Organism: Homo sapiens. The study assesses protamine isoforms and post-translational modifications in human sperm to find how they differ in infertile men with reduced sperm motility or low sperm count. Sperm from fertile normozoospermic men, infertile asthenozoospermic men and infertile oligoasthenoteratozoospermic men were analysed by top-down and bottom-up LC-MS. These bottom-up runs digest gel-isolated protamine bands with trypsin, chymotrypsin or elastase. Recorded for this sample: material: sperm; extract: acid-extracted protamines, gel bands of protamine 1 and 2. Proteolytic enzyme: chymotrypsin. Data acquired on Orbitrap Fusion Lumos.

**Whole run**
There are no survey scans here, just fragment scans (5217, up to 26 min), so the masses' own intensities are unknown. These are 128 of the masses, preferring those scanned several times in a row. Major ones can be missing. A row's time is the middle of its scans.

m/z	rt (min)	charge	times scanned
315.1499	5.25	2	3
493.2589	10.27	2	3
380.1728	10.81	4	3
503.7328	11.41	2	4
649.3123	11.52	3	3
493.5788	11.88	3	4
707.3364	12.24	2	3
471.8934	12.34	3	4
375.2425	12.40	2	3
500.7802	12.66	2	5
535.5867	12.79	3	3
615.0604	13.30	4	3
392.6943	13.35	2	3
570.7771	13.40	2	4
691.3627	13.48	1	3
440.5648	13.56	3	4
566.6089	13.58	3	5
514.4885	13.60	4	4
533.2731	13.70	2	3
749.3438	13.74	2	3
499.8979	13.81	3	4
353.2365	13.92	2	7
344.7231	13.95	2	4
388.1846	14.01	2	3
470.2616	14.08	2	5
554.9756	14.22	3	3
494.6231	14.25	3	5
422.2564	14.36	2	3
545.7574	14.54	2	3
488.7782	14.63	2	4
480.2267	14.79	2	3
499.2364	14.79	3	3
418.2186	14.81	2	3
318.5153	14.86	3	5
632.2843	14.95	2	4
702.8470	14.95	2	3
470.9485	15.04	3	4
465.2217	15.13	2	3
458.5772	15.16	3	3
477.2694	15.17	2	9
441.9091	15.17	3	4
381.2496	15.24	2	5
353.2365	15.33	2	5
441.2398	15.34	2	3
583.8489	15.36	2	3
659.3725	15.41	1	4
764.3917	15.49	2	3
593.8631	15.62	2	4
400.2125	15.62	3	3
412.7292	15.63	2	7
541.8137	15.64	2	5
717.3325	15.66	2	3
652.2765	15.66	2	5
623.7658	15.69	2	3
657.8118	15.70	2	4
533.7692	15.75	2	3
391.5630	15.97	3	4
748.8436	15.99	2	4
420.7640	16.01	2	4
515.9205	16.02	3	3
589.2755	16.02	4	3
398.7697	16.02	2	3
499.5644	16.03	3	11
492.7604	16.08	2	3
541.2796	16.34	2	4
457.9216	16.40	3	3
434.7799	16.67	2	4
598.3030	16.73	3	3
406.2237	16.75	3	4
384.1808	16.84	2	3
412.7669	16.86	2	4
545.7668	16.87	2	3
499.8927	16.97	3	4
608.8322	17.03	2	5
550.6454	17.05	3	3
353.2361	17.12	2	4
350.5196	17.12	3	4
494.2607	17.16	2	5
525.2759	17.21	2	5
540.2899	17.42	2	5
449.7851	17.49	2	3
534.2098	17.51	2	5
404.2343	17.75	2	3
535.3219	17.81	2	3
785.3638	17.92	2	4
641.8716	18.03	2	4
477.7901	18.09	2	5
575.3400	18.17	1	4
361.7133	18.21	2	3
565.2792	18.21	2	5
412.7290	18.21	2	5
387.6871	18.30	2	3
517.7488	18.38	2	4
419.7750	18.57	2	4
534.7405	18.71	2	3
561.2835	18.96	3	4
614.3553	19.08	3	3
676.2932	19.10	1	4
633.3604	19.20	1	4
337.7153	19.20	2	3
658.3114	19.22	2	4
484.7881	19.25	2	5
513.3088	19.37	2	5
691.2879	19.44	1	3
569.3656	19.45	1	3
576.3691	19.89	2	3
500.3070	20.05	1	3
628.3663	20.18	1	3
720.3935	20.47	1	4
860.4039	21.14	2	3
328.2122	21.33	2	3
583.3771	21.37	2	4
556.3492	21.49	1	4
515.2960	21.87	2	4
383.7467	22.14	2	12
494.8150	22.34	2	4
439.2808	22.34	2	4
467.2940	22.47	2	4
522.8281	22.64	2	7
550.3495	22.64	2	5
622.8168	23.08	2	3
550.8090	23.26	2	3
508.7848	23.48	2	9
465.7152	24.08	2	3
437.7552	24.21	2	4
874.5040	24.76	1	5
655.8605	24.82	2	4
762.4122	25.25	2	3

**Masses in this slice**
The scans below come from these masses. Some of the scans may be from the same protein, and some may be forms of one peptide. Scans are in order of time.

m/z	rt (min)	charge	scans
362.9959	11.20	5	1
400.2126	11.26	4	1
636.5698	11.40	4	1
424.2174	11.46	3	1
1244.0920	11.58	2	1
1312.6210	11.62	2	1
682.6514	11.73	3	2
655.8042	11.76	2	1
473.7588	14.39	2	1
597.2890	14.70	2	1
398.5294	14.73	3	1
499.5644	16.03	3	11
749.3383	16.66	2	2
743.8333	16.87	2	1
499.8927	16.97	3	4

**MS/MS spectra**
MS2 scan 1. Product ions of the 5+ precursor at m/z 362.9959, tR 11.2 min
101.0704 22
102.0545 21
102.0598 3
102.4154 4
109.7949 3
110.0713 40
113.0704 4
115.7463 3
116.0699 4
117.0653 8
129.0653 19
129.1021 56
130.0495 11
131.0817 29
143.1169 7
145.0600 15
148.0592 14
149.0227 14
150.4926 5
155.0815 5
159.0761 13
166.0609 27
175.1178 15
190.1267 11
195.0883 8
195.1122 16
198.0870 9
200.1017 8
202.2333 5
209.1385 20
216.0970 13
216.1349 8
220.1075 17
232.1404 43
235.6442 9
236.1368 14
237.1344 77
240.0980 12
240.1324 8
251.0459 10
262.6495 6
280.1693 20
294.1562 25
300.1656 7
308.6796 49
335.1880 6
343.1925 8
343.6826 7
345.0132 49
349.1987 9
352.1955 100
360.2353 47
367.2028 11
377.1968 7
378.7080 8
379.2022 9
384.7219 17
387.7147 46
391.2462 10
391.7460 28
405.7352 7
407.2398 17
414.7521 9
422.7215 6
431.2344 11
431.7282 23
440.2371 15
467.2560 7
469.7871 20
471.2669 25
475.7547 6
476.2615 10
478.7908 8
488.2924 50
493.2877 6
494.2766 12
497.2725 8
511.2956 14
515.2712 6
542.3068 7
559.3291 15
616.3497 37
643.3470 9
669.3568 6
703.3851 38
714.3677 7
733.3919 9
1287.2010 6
Labelled peaks: 175.12 = y1 +R; 232.14 = y2 +G; 360.24 = y3 +K; 488.29 = y4 +Q; 559.33 = y5 +A; 280.17 = y5^2+; 616.35 = y6 +G; 308.68 = y6^2+; 703.39 = y7 +S; 352.20 = y7^2+; 387.71 = y8^2+ +A; 431.23 = y9^2+ +S; 237.13 = b2 +VH; 294.16 = b3 +G; 407.24 = b4 +L; 494.28 = b5 +S; 440.24 = b8^2+ +KEQ; 475.75 = b9^2+ +A; 471.27 = y4-NH3; 236.14 = y4-NH3^2+; 542.31 = y5-NH3; 300.17 = y6-NH3^2+; 343.19 = y7-H2O^2+; 343.68 = y7-NH3^2+; 378.71 = y8-H2O^2+; 379.20 = y8-NH3^2+; 422.72 = y9-NH3^2+; 476.26 = b5-H2O; 733.39 = b7-H2O; 367.20 = b7-H2O^2+; 431.73 = b8-NH3^2+; 209.14 = a2; 117.07 = int. SG-CO; 129.07 = int. GA; 131.08 = int. AS-CO; 145.06 = int. SG; 159.08 = int. AS; 195.09 = int. HG; 198.09 = int. ASG-H2O; 200.10 = int. QA; 216.10 = int. ASG; 216.13 = int. SK; 101.07 = imm Q; 102.05 = imm E; 110.07 = imm H
Peptide matches:
- VHGLSKEQASASGAQKGR	99%
Source protein: Semenogelin-2 (SEMG2, Q02383)

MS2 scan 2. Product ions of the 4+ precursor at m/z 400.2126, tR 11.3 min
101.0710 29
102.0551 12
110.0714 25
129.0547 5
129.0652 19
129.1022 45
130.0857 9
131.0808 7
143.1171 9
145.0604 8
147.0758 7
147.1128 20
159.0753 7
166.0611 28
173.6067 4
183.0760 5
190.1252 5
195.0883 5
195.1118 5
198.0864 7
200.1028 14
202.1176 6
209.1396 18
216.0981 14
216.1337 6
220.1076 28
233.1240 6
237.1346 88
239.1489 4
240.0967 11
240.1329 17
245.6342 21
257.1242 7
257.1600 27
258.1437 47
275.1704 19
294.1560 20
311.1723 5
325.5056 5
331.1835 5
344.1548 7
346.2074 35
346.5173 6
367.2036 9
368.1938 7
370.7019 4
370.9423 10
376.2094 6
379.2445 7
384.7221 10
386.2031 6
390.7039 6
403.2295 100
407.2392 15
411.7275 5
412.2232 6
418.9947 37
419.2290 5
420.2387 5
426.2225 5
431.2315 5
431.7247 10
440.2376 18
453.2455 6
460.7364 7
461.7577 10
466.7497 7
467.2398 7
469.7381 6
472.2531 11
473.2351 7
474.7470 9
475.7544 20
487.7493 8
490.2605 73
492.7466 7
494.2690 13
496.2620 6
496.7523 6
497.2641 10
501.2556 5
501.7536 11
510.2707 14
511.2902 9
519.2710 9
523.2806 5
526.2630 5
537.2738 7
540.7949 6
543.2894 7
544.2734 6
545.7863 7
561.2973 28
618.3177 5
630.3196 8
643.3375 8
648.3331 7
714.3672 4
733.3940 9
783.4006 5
Relative to scan 1, this peptide measures about 213.12 Da lighter. Shared peaks include scan 1's b2, b3, b4, b5, b8^2+ and b9^2+. Shifted by that mass, divided by the ion's charge: scan 1's y3 to 147.11 (y1 here), y4 to 275.17 (y2 here), y5 to 346.21 (y3 here), y5^2+ to 173.61 (y3^2+ here), y6 to 403.23 (y4 here).
Labelled peaks: 147.11 = y1 +K; 275.17 = y2 +Q; 346.21 = y3 +A; 173.61 = y3^2+; 403.23 = y4 +G; 202.12 = y4^2+; 490.26 = y5 +S; 245.63 = y5^2+; 561.30 = y6 +A; 648.33 = y7 +S; 237.13 = b2 +VH; 294.16 = b3 +G; 407.24 = b4 +L; 494.27 = b5 +S; 376.21 = b7^2+ +KE; 440.24 = b8^2+ +Q; 475.75 = b9^2+ +A; 519.27 = b10^2+ +S; 346.52 = b10^3+; 129.10 = y1-H2O; 130.09 = y1-NH3; 257.16 = y2-H2O; 258.14 = y2-NH3; 386.20 = y4-NH3; 472.25 = y5-H2O; 473.24 = y5-NH3; 543.29 = y6-H2O; 544.27 = y6-NH3; 630.32 = y7-H2O; 733.39 = b7-H2O; 367.20 = b7-H2O^2+; 431.23 = b8-H2O^2+; 431.72 = b8-NH3^2+; 466.75 = b9-H2O^2+; 467.24 = b9-NH3^2+; 510.27 = b10-H2O^2+; 545.79 = b11-H2O^2+; 209.14 = a2; 379.24 = a4; 129.07 = int. GA; 131.08 = int. AS-CO; 145.06 = int. SG; 159.08 = int. AS; 195.09 = int. HG; 198.09 = int. ASG-H2O; 200.10 = int. QA; 216.10 = int. ASG; 216.13 = int. SK; 257.12 = int. GAQ; 344.15 = int. SGAQ; 101.07 = imm Q; 102.06 = imm E; 110.07 = imm H
Peptide matches:
- VHGLSKEQASASGAQK	99%
Source protein: Semenogelin-2 (SEMG2, Q02383)

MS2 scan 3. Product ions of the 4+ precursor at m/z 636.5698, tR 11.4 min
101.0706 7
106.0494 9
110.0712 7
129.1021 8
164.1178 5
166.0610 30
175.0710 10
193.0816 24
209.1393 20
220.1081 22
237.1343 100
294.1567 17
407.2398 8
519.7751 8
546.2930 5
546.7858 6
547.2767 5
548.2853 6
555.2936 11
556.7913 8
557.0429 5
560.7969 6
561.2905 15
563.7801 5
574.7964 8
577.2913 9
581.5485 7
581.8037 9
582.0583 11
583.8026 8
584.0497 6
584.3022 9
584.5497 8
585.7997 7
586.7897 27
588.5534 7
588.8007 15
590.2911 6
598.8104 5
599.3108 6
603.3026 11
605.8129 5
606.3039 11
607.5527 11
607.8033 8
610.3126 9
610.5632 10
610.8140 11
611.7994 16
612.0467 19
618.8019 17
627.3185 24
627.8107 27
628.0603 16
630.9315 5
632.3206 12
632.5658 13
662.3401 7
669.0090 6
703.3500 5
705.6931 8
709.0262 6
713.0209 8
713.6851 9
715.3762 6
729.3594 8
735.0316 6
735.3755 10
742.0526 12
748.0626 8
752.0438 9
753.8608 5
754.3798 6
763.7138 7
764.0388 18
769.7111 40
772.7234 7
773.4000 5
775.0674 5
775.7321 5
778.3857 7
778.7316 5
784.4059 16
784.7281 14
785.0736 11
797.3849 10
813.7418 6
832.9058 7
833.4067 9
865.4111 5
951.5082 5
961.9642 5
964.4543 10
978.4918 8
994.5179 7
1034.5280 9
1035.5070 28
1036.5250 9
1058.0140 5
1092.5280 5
Compared with scan 1, this peptide measures about 732.31 Da heavier. Recurring here: scan 1's b2, b3 and b4. Moved by the same mass, divided by the ion's charge: scan 1's y2 to 964.45 (y10 here), y3 to 1092.53 (y11 here), y8^2+ to 753.86 (y16^2+ here), y9^2+ to 797.38 (y17^2+ here).
Labelled peaks: 106.05 = y1 +S; 193.08 = y2 +S; 964.45 = y10; 1092.53 = y11 +K; 610.81 = y12^2+ +Q; 753.86 = y16^2+; 797.38 = y17^2+ +S; 832.91 = y18^2+ +A; 713.02 = y22^3+; 769.71 = y24^3+ +GL; 611.80 = y25^4+ +H; 237.13 = b2 +VH; 294.16 = b3 +G; 407.24 = b4 +L; 662.34 = b14^2+; 546.29 = b17^3+ +QKG; 784.41 = b24^3+; 175.07 = y2-H2O; 209.14 = a2; 632.32 = precursor-NH3^4+; 101.07 = imm Q; 110.07 = imm H; 612.05 = y25^4+ iso1; 632.57 = precursor-NH3^4+ iso1; 833.41 = y18^2+ iso1
Peptide matches:
- VHGLSKEQASASGAQKGRTQGGSQSS	90%
Source protein: Semenogelin-2 (SEMG2, Q02383)

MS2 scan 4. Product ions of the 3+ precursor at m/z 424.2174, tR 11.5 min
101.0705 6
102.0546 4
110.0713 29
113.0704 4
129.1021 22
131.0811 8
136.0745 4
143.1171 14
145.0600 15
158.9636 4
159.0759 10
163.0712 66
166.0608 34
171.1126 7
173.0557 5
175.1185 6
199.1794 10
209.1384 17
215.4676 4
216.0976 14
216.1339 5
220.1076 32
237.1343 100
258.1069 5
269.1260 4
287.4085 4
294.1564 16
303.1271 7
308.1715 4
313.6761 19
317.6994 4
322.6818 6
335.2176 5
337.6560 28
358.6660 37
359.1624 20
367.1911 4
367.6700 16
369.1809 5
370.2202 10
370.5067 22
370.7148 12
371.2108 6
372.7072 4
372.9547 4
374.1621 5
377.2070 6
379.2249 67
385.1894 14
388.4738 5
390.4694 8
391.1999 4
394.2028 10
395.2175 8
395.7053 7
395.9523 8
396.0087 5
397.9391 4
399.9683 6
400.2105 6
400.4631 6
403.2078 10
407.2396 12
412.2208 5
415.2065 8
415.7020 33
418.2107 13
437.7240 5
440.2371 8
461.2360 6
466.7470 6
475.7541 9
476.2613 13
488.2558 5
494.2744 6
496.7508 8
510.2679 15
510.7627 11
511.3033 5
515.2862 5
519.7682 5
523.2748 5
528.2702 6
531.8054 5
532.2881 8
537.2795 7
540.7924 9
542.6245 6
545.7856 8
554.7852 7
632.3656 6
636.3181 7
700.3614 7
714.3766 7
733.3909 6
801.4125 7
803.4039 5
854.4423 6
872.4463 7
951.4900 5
Compared with scan 2, this peptide measures about 327.19 Da lighter. Recurring here: scan 2's b2, b3, b4, b5, b8^2+ and b9^2+. Shifted by that mass: scan 2's y5 to 163.07 (y2 here).
Labelled peaks: 163.07 = y2 +SG; 237.13 = b2 +VH; 294.16 = b3 +G; 407.24 = b4 +L; 494.27 = b5 +S; 440.24 = b8^2+ +KEQ; 475.75 = b9^2+ +A; 554.79 = b11^2+ +SA; 145.06 = y2-H2O; 216.10 = y3-H2O; 303.13 = y4-H2O; 374.16 = y5-H2O; 476.26 = b5-H2O; 733.39 = b7-H2O; 466.75 = b9-H2O^2+; 510.27 = b10-H2O^2+; 510.76 = b10-NH3^2+; 545.79 = b11-H2O^2+; 209.14 = a2; 418.21 = precursor-H2O^3+; 308.17 = int. HGL; 101.07 = imm Q; 102.05 = imm E; 110.07 = imm H
Peptide matches:
- VHGLSKEQASASG	99%
Source protein: Semenogelin-2 (SEMG2, Q02383)

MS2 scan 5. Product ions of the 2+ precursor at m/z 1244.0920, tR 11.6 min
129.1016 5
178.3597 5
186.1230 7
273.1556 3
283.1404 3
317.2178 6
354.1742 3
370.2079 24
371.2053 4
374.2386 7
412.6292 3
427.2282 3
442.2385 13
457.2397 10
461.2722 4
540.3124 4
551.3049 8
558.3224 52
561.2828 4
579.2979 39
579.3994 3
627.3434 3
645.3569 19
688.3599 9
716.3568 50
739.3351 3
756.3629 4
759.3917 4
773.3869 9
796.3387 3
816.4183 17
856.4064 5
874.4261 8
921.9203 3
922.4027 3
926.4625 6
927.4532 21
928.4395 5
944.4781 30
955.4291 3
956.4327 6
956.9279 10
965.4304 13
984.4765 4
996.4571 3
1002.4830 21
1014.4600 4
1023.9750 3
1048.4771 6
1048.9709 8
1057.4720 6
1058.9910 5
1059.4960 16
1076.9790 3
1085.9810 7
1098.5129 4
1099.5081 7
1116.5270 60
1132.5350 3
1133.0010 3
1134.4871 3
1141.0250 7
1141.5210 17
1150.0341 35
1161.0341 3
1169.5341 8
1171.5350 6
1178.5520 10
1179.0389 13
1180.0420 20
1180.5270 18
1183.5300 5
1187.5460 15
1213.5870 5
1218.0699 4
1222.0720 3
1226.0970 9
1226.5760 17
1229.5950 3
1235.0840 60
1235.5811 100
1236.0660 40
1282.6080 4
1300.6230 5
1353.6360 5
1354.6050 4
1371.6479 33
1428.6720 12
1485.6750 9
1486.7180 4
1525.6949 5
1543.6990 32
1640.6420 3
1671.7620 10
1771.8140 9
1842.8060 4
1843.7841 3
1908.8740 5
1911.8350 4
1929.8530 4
Labelled peaks: 317.22 = y3 +KGL; 374.24 = y4 +G; 461.27 = y5 +S; 558.32 = y6 +P; 645.36 = y7 +S; 759.39 = y8 +N; 816.42 = y9 +G; 944.48 = y10 +Q; 1059.50 = y11 +D; 1371.65 = y14 +PSQ; 1485.68 = y15 +N; 1771.81 = y18 +GTQ; 1908.87 = y19 +H; 1058.99 = y21^2+ +AH; 1180.04 = y24^2+ +GGQ; 186.12 = b2 +KG; 371.21 = b4 +GQ; 442.24 = b5 +A; 579.30 = b6 +H; 716.36 = b7 +H; 773.39 = b8 +G; 874.43 = b9 +T; 1002.48 = b10 +Q; 1116.53 = b11 +N; 1213.59 = b12 +P; 1300.62 = b13 +S; 1428.67 = b14 +Q; 1543.70 = b15 +D; 1671.76 = b16 +Q; 1842.81 = b18 +GN; 921.92 = b18^2+; 1929.85 = b19 +S; 965.43 = b19^2+; 1057.47 = b21^2+ +PS; 1085.98 = b22^2+ +G; 1150.03 = b23^2+ +K; 1178.55 = b24^2+ +G; 540.31 = y6-H2O; 627.34 = y7-H2O; 926.46 = y10-H2O; 927.45 = y10-NH3; 1353.64 = y14-H2O; 1354.61 = y14-NH3; 1014.46 = y20-H2O^2+; 1171.54 = y24-NH3^2+; 354.17 = b4-NH3; 561.28 = b6-H2O; 856.41 = b9-H2O; 984.48 = b10-H2O; 1098.51 = b11-H2O; 1099.51 = b11-NH3; 1282.61 = b13-H2O; 1525.69 = b15-H2O; 1911.84 = b19-H2O; 956.43 = b19-H2O^2+; 956.93 = b19-NH3^2+; 1048.48 = b21-H2O^2+; 1048.97 = b21-NH3^2+; 1076.98 = b22-H2O^2+; 1141.03 = b23-H2O^2+; 1141.52 = b23-NH3^2+; 551.30 = a6; 688.36 = a7; 1235.08 = precursor-H2O^2+; 1235.58 = precursor-NH3^2+; 273.16 = int. SGK; 370.21 = int. PSGK; 427.23 = int. PSGKG
Peptide matches:
- KGGQAHHGTQNPSQDQGNSPSGKGL	99%
Source protein: Semenogelin-2 (SEMG2, Q02383)

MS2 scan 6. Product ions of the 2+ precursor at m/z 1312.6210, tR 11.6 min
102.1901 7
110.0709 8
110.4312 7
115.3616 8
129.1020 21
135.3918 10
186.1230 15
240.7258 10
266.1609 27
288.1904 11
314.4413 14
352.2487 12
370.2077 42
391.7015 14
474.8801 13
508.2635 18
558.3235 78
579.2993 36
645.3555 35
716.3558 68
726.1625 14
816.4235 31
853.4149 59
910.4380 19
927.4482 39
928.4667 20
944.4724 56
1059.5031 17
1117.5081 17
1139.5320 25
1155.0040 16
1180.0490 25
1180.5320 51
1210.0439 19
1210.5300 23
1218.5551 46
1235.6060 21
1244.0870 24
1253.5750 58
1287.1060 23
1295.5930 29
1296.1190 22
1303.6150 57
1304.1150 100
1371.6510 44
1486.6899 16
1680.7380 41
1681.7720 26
Against scan 5, the neutral mass is about 137.06 Da heavier. Recurring here: scan 5's y6, y7, y9, y10, y11, y14 and y24^2+. Moved by the same mass: that scan's b4 to 508.26 (b5 here), b5 to 579.30 (b6 here), b6 to 716.36 (b7 here), b7 to 853.41 (b8 here), b8 to 910.44 (b9 here).
Labelled peaks: 558.32 = y6; 645.36 = y7 +S; 816.42 = y9 +GN; 944.47 = y10 +Q; 1059.50 = y11 +D; 1371.65 = y14 +PSQ; 1180.05 = y24^2+; 1244.09 = y25^2+ +K; 266.16 = b2 +HK; 508.26 = b5 +GGQ; 579.30 = b6 +A; 716.36 = b7 +H; 853.41 = b8 +H; 910.44 = b9 +G; 1139.53 = b11 +TQ; 1253.58 = b12 +N; 1680.74 = b16; 1218.56 = b24^2+; 927.45 = y10-NH3; 1210.04 = b24-NH3^2+; 1303.62 = precursor-H2O^2+; 1304.12 = precursor-NH3^2+; 186.12 = int. KG; 370.21 = int. PSGK; 110.07 = imm H
Peptide matches:
- HKGGQAHHGTQNPSQDQGNSPSGKGL	99%
Source protein: Semenogelin-2 (SEMG2, Q02383)

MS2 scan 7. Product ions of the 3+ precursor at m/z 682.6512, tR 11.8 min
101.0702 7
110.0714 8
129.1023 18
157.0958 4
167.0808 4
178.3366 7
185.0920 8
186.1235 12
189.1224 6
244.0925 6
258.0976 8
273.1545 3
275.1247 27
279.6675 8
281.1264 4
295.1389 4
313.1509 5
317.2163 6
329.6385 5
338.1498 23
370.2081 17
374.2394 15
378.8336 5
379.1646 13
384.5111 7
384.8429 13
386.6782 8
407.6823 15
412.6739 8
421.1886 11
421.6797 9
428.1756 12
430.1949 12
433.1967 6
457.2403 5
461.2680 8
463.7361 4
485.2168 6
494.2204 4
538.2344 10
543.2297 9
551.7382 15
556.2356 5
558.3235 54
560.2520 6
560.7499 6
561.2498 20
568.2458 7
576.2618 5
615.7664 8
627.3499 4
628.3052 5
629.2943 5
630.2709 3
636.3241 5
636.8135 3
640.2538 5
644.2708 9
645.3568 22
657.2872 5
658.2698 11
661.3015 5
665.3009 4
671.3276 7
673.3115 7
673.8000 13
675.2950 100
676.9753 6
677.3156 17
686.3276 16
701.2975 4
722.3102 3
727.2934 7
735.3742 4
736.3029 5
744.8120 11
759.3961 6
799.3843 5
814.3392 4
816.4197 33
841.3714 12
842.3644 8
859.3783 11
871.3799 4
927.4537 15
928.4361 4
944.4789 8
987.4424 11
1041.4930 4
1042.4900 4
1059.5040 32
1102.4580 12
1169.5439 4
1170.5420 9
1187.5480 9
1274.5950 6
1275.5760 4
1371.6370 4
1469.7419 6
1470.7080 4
Compared with scan 5, the neutral mass is about 441.24 Da lighter. Recurring here: that scan's y5, y6, y7, y8, y9, y10, y11 and y14. Moved by the same mass: scan 5's b7 to 275.12 (b2 here), b9 to 433.20 (b4 here), b10 to 561.25 (b5 here), b11 to 675.30 (b6 here), b13 to 859.38 (b8 here).
Labelled peaks: 189.12 = y2 +GL; 317.22 = y3 +K; 374.24 = y4 +G; 461.27 = y5 +S; 558.32 = y6 +P; 279.67 = y6^2+; 645.36 = y7 +S; 759.40 = y8 +N; 816.42 = y9 +G; 944.48 = y10 +Q; 1059.50 = y11 +D; 1187.55 = y12 +Q; 1274.60 = y13 +S; 1371.64 = y14 +P; 686.33 = y14^2+; 275.12 = b2 +HH; 433.20 = b4 +GT; 561.25 = b5 +Q; 281.13 = b5^2+; 675.30 = b6 +N; 338.15 = b6^2+; 386.68 = b7^2+ +P; 859.38 = b8 +S; 430.19 = b8^2+; 987.44 = b9 +Q; 494.22 = b9^2+; 1102.46 = b10 +D; 551.74 = b10^2+; 615.77 = b11^2+ +Q; 644.27 = b12^2+ +G; 701.30 = b13^2+ +N; 744.81 = b14^2+ +S; 627.35 = y7-H2O; 799.38 = y9-NH3; 927.45 = y10-NH3; 463.74 = y10-H2O^2+; 1041.49 = y11-H2O; 1042.49 = y11-NH3; 1169.54 = y12-H2O; 1170.54 = y12-NH3; 629.29 = y13-NH3^2+; 677.32 = y14-H2O^2+; 657.29 = b6-H2O; 658.27 = b6-NH3; 329.64 = b6-NH3^2+; 841.37 = b8-H2O; 842.36 = b8-NH3; 421.19 = b8-H2O^2+; 421.68 = b8-NH3^2+; 485.22 = b9-H2O^2+; 543.23 = b10-NH3^2+; 736.30 = b14-NH3^2+; 676.98 = precursor-NH3^3+; 157.10 = int. PS-CO; 167.08 = int. PS-H2O; 185.09 = int. PS; 186.12 = int. GK; 244.09 = int. QD; 273.15 = int. SGK; 295.14 = int. PSQ-H2O; 313.15 = int. PSQ; 370.21 = int. PSGK; 428.18 = int. PSQD; 556.24 = int. PSQDQ; 101.07 = imm Q; 110.07 = imm H
Peptide matches:
- HHGTQNPSQDQGNSPSGKGL	99%
Source protein: Semenogelin-2 (SEMG2, Q02383)

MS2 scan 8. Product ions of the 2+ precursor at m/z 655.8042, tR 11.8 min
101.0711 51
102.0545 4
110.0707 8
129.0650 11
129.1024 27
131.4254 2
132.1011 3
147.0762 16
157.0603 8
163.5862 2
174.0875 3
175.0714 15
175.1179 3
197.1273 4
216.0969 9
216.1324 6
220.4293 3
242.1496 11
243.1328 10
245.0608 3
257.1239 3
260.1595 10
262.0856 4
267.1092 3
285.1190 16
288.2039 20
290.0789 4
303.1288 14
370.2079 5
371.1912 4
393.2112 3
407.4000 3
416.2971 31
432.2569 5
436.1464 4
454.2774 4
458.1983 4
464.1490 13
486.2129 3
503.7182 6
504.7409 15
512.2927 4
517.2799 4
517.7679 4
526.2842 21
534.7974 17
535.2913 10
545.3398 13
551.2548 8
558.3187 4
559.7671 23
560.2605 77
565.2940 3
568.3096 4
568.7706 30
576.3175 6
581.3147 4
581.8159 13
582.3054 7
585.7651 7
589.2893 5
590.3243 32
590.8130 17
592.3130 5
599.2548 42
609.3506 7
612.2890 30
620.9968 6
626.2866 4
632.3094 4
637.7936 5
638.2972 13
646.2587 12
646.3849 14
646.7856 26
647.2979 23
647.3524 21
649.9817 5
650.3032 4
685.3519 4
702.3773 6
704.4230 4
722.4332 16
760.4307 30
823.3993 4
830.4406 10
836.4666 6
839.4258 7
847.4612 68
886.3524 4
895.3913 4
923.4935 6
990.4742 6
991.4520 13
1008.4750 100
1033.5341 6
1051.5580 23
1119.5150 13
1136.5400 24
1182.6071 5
Labelled peaks: 132.10 = y1 +L; 288.20 = y2 +R; 416.30 = y3 +K; 545.34 = y4 +E; 646.38 = y5 +T; 1008.48 = y8 +C(cam)SN(deam); 504.74 = y8^2+; 1136.54 = y9 +Q; 568.77 = y9^2+; 612.29 = y10^2+ +S; 175.07 = b2 +SS; 303.13 = b3 +Q; 830.44 = y7-H2O; 990.47 = y8-H2O; 991.45 = y8-NH3; 1119.52 = y9-NH3; 559.77 = y9-H2O^2+; 560.26 = y9-NH3^2+; 157.06 = b2-H2O; 285.12 = b3-H2O; 147.08 = a2; 647.30 = precursor-NH3^2+; 216.10 = int. SQ; 101.07 = imm Q; 102.05 = imm E
Peptide matches:
- SSQC(cam)SN(deam)TEKRL	80%
Source protein: Semenogelin-2 (SEMG2, Q02383), if the peptide is right

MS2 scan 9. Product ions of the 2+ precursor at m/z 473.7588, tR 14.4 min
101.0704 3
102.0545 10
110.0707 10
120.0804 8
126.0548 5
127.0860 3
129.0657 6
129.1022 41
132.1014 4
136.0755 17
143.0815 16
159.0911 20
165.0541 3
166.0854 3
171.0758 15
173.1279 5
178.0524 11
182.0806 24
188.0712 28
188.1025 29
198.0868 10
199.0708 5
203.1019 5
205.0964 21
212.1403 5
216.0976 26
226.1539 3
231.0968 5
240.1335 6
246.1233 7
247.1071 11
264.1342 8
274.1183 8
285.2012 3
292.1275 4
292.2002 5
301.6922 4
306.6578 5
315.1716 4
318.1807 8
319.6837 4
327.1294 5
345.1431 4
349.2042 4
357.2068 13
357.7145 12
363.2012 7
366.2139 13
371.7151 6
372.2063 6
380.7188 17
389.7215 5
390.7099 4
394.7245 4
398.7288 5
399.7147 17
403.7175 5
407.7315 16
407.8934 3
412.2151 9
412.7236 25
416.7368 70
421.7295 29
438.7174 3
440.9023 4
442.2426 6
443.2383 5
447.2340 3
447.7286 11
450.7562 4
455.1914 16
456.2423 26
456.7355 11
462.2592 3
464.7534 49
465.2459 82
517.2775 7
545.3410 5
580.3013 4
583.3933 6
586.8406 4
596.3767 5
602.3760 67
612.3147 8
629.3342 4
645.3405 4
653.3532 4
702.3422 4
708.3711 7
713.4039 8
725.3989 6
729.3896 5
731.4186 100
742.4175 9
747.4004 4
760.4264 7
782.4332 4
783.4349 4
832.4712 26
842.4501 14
Labelled peaks: 205.10 = y1 +W; 318.18 = y2 +L; 602.38 = y4 +KR; 301.69 = y4^2+; 731.42 = y5 +E; 366.21 = y5^2+; 832.47 = y6 +T; 416.74 = y6^2+; 216.10 = b2 +NT; 345.14 = b3 +E; 629.33 = b5 +KR; 315.17 = b5^2+; 742.42 = b6 +L; 371.72 = b6^2+; 713.40 = y5-H2O; 357.21 = y5-H2O^2+; 407.73 = y6-H2O^2+; 198.09 = b2-H2O; 199.07 = b2-NH3; 327.13 = b3-H2O; 612.31 = b5-NH3; 306.66 = b5-NH3^2+; 725.40 = b6-NH3; 363.20 = b6-NH3^2+; 188.10 = a2; 464.75 = precursor-H2O^2+; 465.25 = precursor-NH3^2+; 203.10 = int. TE-CO; 231.10 = int. TE; 285.20 = int. KR; 102.05 = imm E; 159.09 = imm W
Peptide matches:
- NTEKRLW	98%
Source protein: Semenogelin-2 (SEMG2, Q02383)

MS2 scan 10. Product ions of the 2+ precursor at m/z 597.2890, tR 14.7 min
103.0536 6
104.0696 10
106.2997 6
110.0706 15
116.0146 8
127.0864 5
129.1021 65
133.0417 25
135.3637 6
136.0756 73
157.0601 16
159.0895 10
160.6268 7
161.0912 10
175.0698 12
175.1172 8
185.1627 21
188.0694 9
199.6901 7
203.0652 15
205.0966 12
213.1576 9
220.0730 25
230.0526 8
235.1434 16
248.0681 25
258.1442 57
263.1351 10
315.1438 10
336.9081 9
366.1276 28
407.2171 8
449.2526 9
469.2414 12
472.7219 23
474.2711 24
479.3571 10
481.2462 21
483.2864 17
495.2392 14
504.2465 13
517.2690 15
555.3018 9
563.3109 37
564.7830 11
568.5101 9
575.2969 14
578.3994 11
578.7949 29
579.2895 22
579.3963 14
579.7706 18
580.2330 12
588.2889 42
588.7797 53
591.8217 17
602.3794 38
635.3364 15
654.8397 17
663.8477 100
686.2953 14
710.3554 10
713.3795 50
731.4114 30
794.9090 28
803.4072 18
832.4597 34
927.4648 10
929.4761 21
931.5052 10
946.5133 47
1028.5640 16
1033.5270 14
Relative to scan 9, this peptide measures about 247.06 Da heavier. Shared peaks include scan 9's y1, y4, y5 and y6. Shifted by that mass, divided by the ion's charge: that scan's b6^2+ to 495.24 (b8^2+ here).
Labelled peaks: 205.10 = y1 +W; 474.27 = y3 +RL; 602.38 = y4 +K; 731.41 = y5 +E; 832.46 = y6 +T; 946.51 = y7 +N; 1033.53 = y8 +S; 517.27 = y8^2+; 248.07 = b2 +C(cam)S; 495.24 = b8^2+; 929.48 = y7-NH3; 133.04 = a1; 220.07 = a2; 588.29 = precursor-H2O^2+; 588.78 = precursor-NH3^2+; 159.09 = imm W
Peptide matches:
- C(cam)SNTEKRLW	99%
Source protein: Semenogelin-2 (SEMG2, Q02383)

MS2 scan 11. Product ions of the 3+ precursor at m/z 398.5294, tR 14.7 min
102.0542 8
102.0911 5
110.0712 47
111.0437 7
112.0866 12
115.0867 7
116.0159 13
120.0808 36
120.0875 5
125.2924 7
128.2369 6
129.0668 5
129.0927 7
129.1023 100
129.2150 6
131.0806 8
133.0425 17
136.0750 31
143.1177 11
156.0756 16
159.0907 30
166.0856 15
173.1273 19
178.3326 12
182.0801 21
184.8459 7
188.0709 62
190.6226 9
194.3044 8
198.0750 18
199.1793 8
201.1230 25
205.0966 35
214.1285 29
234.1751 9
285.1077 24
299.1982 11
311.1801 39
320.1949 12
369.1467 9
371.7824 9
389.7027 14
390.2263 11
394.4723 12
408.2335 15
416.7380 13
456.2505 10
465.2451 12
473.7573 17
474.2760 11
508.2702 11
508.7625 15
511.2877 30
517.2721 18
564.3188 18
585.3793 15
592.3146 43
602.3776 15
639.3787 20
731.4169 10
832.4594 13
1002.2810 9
Same neutral mass as scan 10, at another charge and at about the same time. Shared peaks include scan 10's y1, y3, y4, y5, y6 and y8^2+.
Labelled peaks: 205.10 = y1 +W; 474.28 = y3 +RL; 602.38 = y4 +K; 731.42 = y5 +E; 832.46 = y6 +T; 416.74 = y6^2+; 473.76 = y7^2+ +N; 517.27 = y8^2+ +S; 465.25 = y7-NH3^2+; 508.27 = y8-H2O^2+; 508.76 = y8-NH3^2+; 133.04 = a1; 102.05 = imm E; 112.09 = imm R-NH3; 159.09 = imm W
Peptide matches:
- C(cam)SNTEKRLW	99%
Source protein: Semenogelin-2 (SEMG2, Q02383)

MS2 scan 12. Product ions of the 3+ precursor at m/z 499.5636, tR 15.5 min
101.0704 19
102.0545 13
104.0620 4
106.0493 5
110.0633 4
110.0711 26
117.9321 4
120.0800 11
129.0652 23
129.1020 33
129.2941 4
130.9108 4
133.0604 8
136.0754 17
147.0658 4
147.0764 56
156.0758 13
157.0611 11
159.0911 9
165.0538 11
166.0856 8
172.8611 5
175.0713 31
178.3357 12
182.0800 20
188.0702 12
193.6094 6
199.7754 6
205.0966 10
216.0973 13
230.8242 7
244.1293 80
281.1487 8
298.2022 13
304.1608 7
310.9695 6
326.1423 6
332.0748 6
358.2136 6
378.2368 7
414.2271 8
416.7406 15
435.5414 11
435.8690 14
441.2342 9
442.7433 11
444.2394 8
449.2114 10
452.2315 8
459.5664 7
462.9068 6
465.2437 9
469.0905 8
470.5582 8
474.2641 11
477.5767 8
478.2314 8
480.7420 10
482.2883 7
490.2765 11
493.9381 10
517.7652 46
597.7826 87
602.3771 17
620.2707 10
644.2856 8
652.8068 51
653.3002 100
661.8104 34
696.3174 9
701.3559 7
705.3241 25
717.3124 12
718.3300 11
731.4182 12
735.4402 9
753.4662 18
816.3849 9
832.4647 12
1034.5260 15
Against scan 11, the neutral mass is about 303.10 Da heavier. Shared peaks include that scan's y1, y4, y5, y6 and y6^2+.
Labelled peaks: 205.10 = y1 +W; 602.38 = y4 +KRL; 731.42 = y5 +E; 832.46 = y6 +T; 416.74 = y6^2+; 1034.53 = y8 +SN(deam); 517.77 = y8^2+; 597.78 = y9^2+ +C(cam); 661.81 = y10^2+ +Q; 705.32 = y11^2+ +S; 175.07 = b2 +SS; 465.24 = y7-H2O^2+; 652.81 = y10-H2O^2+; 653.30 = y10-NH3^2+; 696.32 = y11-H2O^2+; 157.06 = b2-H2O; 147.08 = a2; 216.10 = int. SQ; 101.07 = imm Q; 102.05 = imm E; 159.09 = imm W
Peptide matches:
- SSQC(cam)SN(deam)TEKRLW	98%
Source protein: Semenogelin-2 (SEMG2, Q02383)

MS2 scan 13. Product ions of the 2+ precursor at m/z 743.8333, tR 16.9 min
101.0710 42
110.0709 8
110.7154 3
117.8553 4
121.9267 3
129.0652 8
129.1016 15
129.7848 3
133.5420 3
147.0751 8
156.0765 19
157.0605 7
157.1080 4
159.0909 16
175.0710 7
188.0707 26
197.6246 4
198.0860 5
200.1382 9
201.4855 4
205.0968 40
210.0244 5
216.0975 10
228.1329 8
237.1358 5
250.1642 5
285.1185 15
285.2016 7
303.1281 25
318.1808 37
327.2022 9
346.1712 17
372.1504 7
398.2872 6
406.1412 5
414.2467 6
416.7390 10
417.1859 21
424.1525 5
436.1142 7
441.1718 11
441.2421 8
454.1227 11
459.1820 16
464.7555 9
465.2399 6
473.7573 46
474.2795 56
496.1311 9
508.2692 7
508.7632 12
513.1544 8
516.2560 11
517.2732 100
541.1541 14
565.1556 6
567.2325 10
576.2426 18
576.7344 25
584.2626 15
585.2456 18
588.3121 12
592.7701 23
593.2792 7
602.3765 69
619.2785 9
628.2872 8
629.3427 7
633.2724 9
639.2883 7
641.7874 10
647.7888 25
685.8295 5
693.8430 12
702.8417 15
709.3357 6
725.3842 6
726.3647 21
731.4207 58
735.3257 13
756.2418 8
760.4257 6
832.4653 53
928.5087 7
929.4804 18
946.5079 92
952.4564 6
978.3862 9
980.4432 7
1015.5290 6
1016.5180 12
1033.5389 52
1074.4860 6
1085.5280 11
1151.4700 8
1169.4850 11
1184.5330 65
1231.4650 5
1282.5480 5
Compared with scan 12, this peptide measures about 10.02 Da lighter. Recurring here: scan 12's b2, y1, y4, y5, y6 and y6^2+. Moved by the same mass, divided by the ion's charge: scan 12's y9^2+ to 592.77.
Labelled peaks: 205.10 = y1 +W; 318.18 = y2 +L; 474.28 = y3 +R; 602.38 = y4 +K; 731.42 = y5 +E; 832.47 = y6 +T; 416.74 = y6^2+; 946.51 = y7 +N; 473.76 = y7^2+; 1033.54 = y8 +S; 517.27 = y8^2+; 1184.53 = y9 +C(triox); 592.77 = y9^2+; 175.07 = b2 +SS; 303.13 = b3 +Q; 454.12 = b4 +C(triox); 541.15 = b5 +S; 756.24 = b7 +NT; 1169.49 = b10 +EKR; 585.25 = b10^2+; 641.79 = b11^2+ +L; 929.48 = y7-NH3; 464.76 = y7-H2O^2+; 465.24 = y7-NH3^2+; 1015.53 = y8-H2O; 1016.52 = y8-NH3; 508.27 = y8-H2O^2+; 508.76 = y8-NH3^2+; 584.26 = y9-NH3^2+; 647.79 = y10-H2O^2+; 157.06 = b2-H2O; 285.12 = b3-H2O; 436.11 = b4-H2O; 1151.47 = b10-H2O; 576.24 = b10-H2O^2+; 576.73 = b10-NH3^2+; 633.27 = b11-NH3^2+; 147.08 = a2; 198.09 = int. SQ-H2O; 216.10 = int. SQ; 285.20 = int. KR; 398.29 = int. KRL; 414.25 = int. EKR; 101.07 = imm Q; 159.09 = imm W
Peptide matches:
- SSQC(triox)SNTEKRLW	90%
Source protein: Semenogelin-2 (SEMG2, Q02383)

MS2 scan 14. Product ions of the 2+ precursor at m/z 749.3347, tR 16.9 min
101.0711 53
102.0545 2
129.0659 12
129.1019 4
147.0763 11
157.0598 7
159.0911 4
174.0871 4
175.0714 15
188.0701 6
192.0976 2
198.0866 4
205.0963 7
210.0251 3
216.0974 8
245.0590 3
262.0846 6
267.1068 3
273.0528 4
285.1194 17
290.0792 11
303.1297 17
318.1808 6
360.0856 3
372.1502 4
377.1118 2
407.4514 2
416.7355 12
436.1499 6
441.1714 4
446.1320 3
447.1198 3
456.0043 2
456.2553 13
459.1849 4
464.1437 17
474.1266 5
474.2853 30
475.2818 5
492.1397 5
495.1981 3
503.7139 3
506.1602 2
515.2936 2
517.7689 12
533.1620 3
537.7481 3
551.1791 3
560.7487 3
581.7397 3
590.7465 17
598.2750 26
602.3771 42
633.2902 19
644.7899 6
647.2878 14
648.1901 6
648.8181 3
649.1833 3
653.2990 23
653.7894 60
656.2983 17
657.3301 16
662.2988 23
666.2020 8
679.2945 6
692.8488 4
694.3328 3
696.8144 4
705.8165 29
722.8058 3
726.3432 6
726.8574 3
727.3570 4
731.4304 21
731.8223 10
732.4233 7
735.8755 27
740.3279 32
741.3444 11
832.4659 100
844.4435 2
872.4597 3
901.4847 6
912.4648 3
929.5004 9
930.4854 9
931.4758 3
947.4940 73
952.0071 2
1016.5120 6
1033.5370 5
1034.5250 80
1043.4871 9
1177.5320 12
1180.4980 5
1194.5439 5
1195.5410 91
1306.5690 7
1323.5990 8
Relative to scan 12, this peptide measures about 0.99 Da heavier. Shared peaks include that scan's b2, y1, y4, y5, y6, y6^2+, y8 and y8^2+. Moved by the same mass, divided by the ion's charge: scan 12's y10^2+ to 662.30, y11^2+ to 705.82.
Labelled peaks: 205.10 = y1 +W; 318.18 = y2 +L; 474.29 = y3 +R; 602.38 = y4 +K; 731.43 = y5 +E; 832.47 = y6 +T; 416.74 = y6^2+; 947.49 = y7 +N(deam); 1034.53 = y8 +S; 517.77 = y8^2+; 1194.54 = y9 +C(cam); 1323.60 = y10 +Q(deam); 662.30 = y10^2+; 705.82 = y11^2+ +S; 175.07 = b2 +SS; 464.14 = b4 +Q(deam)C(cam); 551.18 = b5 +S; 666.20 = b6 +N(deam); 1180.50 = b10; 590.75 = b10^2+; 647.29 = b11^2+ +L; 1016.51 = y8-H2O; 1177.53 = y9-NH3; 1306.57 = y10-NH3; 653.30 = y10-H2O^2+; 653.79 = y10-NH3^2+; 696.81 = y11-H2O^2+; 157.06 = b2-H2O; 446.13 = b4-H2O; 447.12 = b4-NH3; 533.16 = b5-H2O; 648.19 = b6-H2O; 649.18 = b6-NH3; 581.74 = b10-H2O^2+; 147.08 = a2; 436.15 = a4; 740.33 = precursor-H2O^2+; 262.08 = int. Q(deam)C(cam)-CO; 290.08 = int. Q(deam)C(cam); 377.11 = int. SQ(deam)C(cam); 492.14 = int. Q(deam)C(cam)SN(deam); 515.29 = int. TEKR; 102.05 = imm E; 159.09 = imm W
Peptide matches:
- SSQ(deam)C(cam)SN(deam)TEKRLW	95%
Source protein: Semenogelin-2 (SEMG2, Q02383)

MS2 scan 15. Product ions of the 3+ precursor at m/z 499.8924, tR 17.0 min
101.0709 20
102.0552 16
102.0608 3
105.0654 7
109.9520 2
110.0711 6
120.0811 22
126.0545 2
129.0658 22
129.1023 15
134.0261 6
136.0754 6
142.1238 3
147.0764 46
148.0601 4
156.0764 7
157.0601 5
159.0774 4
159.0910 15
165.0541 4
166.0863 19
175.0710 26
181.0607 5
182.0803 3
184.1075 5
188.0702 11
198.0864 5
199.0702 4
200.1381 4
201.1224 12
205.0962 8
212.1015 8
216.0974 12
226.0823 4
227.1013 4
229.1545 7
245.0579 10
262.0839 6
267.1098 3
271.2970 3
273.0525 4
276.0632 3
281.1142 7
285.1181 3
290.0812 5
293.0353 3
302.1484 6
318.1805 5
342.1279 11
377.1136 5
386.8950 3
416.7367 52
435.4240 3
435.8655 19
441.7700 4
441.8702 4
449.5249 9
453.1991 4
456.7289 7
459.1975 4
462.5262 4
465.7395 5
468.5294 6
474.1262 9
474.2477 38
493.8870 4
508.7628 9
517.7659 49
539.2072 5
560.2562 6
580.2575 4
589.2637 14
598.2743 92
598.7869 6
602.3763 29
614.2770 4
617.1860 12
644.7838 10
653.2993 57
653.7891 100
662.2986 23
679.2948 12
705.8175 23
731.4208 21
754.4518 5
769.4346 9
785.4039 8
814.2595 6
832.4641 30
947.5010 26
Same neutral mass as scan 14, in a different charge state and at about the same time. Shared peaks include scan 14's y4, y5, y6, y6^2+, y7, y8^2+, y10^2+ and y11^2+.
Labelled peaks: 205.10 = y1 +W; 318.18 = y2 +L; 602.38 = y4 +KR; 731.42 = y5 +E; 832.46 = y6 +T; 416.74 = y6^2+; 947.50 = y7 +N(deam); 474.25 = y7^2+; 517.77 = y8^2+ +S; 662.30 = y10^2+ +Q(deam)C(cam); 441.87 = y10^3+; 705.82 = y11^2+ +S; 175.07 = b2 +SS; 465.74 = y7-NH3^2+; 508.76 = y8-H2O^2+; 589.26 = y9-NH3^2+; 653.30 = y10-H2O^2+; 653.79 = y10-NH3^2+; 157.06 = b2-H2O; 147.08 = a2; 493.89 = precursor-H2O^3+; 262.08 = int. Q(deam)C(cam)-CO; 290.08 = int. Q(deam)C(cam); 377.11 = int. SQ(deam)C(cam); 102.06 = imm E; 159.09 = imm W
Peptide matches:
- SSQ(deam)C(cam)SN(deam)TEKRLW	80%
Source protein: Semenogelin-2 (SEMG2, Q02383), if the peptide is right

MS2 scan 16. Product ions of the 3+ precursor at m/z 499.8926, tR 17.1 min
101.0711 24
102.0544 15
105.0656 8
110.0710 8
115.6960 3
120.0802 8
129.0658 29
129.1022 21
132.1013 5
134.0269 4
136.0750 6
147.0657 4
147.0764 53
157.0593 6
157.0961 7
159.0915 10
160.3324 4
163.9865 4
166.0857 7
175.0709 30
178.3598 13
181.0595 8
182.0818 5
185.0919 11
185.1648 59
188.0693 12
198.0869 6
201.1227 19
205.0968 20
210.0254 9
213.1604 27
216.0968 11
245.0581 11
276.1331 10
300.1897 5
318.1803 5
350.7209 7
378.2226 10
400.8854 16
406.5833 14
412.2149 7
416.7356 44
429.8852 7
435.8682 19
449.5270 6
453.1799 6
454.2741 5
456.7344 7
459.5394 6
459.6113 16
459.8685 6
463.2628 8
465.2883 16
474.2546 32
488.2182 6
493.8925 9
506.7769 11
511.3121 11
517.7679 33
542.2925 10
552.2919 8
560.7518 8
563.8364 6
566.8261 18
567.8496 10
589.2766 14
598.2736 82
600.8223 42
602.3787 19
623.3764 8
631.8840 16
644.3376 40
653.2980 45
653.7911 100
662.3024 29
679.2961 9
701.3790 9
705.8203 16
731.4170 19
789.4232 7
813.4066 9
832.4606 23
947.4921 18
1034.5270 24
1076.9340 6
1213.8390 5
Same neutral mass as scan 14, in a different charge state and at about the same time. The peaks in common include scan 14's y5, y6, y6^2+, y7, y8, y8^2+, y10^2+ and y11^2+.
Labelled peaks: 205.10 = y1 +W; 318.18 = y2 +L; 602.38 = y4 +KR; 731.42 = y5 +E; 832.46 = y6 +T; 416.74 = y6^2+; 947.49 = y7 +N(deam); 474.25 = y7^2+; 1034.53 = y8 +S; 517.77 = y8^2+; 662.30 = y10^2+ +Q(deam)C(cam); 705.82 = y11^2+ +S; 175.07 = b2 +SS; 589.28 = y9-NH3^2+; 653.30 = y10-H2O^2+; 653.79 = y10-NH3^2+; 157.06 = b2-H2O; 147.08 = a2; 493.89 = precursor-H2O^3+; 102.05 = imm E; 159.09 = imm W
Peptide matches:
- SSQ(deam)C(cam)SN(deam)TEKRLW	99%
Source protein: Semenogelin-2 (SEMG2, Q02383)

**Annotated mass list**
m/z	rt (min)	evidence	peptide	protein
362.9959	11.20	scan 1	VHGLSKEQASASGAQKGR	SEMG2
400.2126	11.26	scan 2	VHGLSKEQASASGAQK	SEMG2
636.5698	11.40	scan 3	VHGLSKEQASASGAQKGRTQGGSQSS	SEMG2
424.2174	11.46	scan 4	VHGLSKEQASASG	SEMG2
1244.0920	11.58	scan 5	KGGQAHHGTQNPSQDQGNSPSGKGL	SEMG2
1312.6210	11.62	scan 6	HKGGQAHHGTQNPSQDQGNSPSGKGL	SEMG2
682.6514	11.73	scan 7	HHGTQNPSQDQGNSPSGKGL	SEMG2
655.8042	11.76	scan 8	SSQC(cam)SN(deam)TEKRL (uncertain)	SEMG2, if the peptide is right
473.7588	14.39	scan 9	NTEKRLW	SEMG2
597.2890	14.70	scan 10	C(cam)SNTEKRLW	SEMG2
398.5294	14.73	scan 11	C(cam)SNTEKRLW	SEMG2
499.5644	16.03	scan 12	SSQC(cam)SN(deam)TEKRLW	SEMG2
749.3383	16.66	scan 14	SSQ(deam)C(cam)SN(deam)TEKRLW	SEMG2
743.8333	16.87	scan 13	SSQC(triox)SNTEKRLW	SEMG2
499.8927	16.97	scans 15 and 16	SSQ(deam)C(cam)SN(deam)TEKRLW	SEMG2

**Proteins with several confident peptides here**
- Scans 1, 2, 3, 4, 5, 6, 7, 9, 10, 11, 12, 13, 14 and 16: 10 peptides of Semenogelin-2 (SEMG2, Q02383). These scans cover residues 130-193 of its 582 residues. Scans 8 and 15 may belong here too.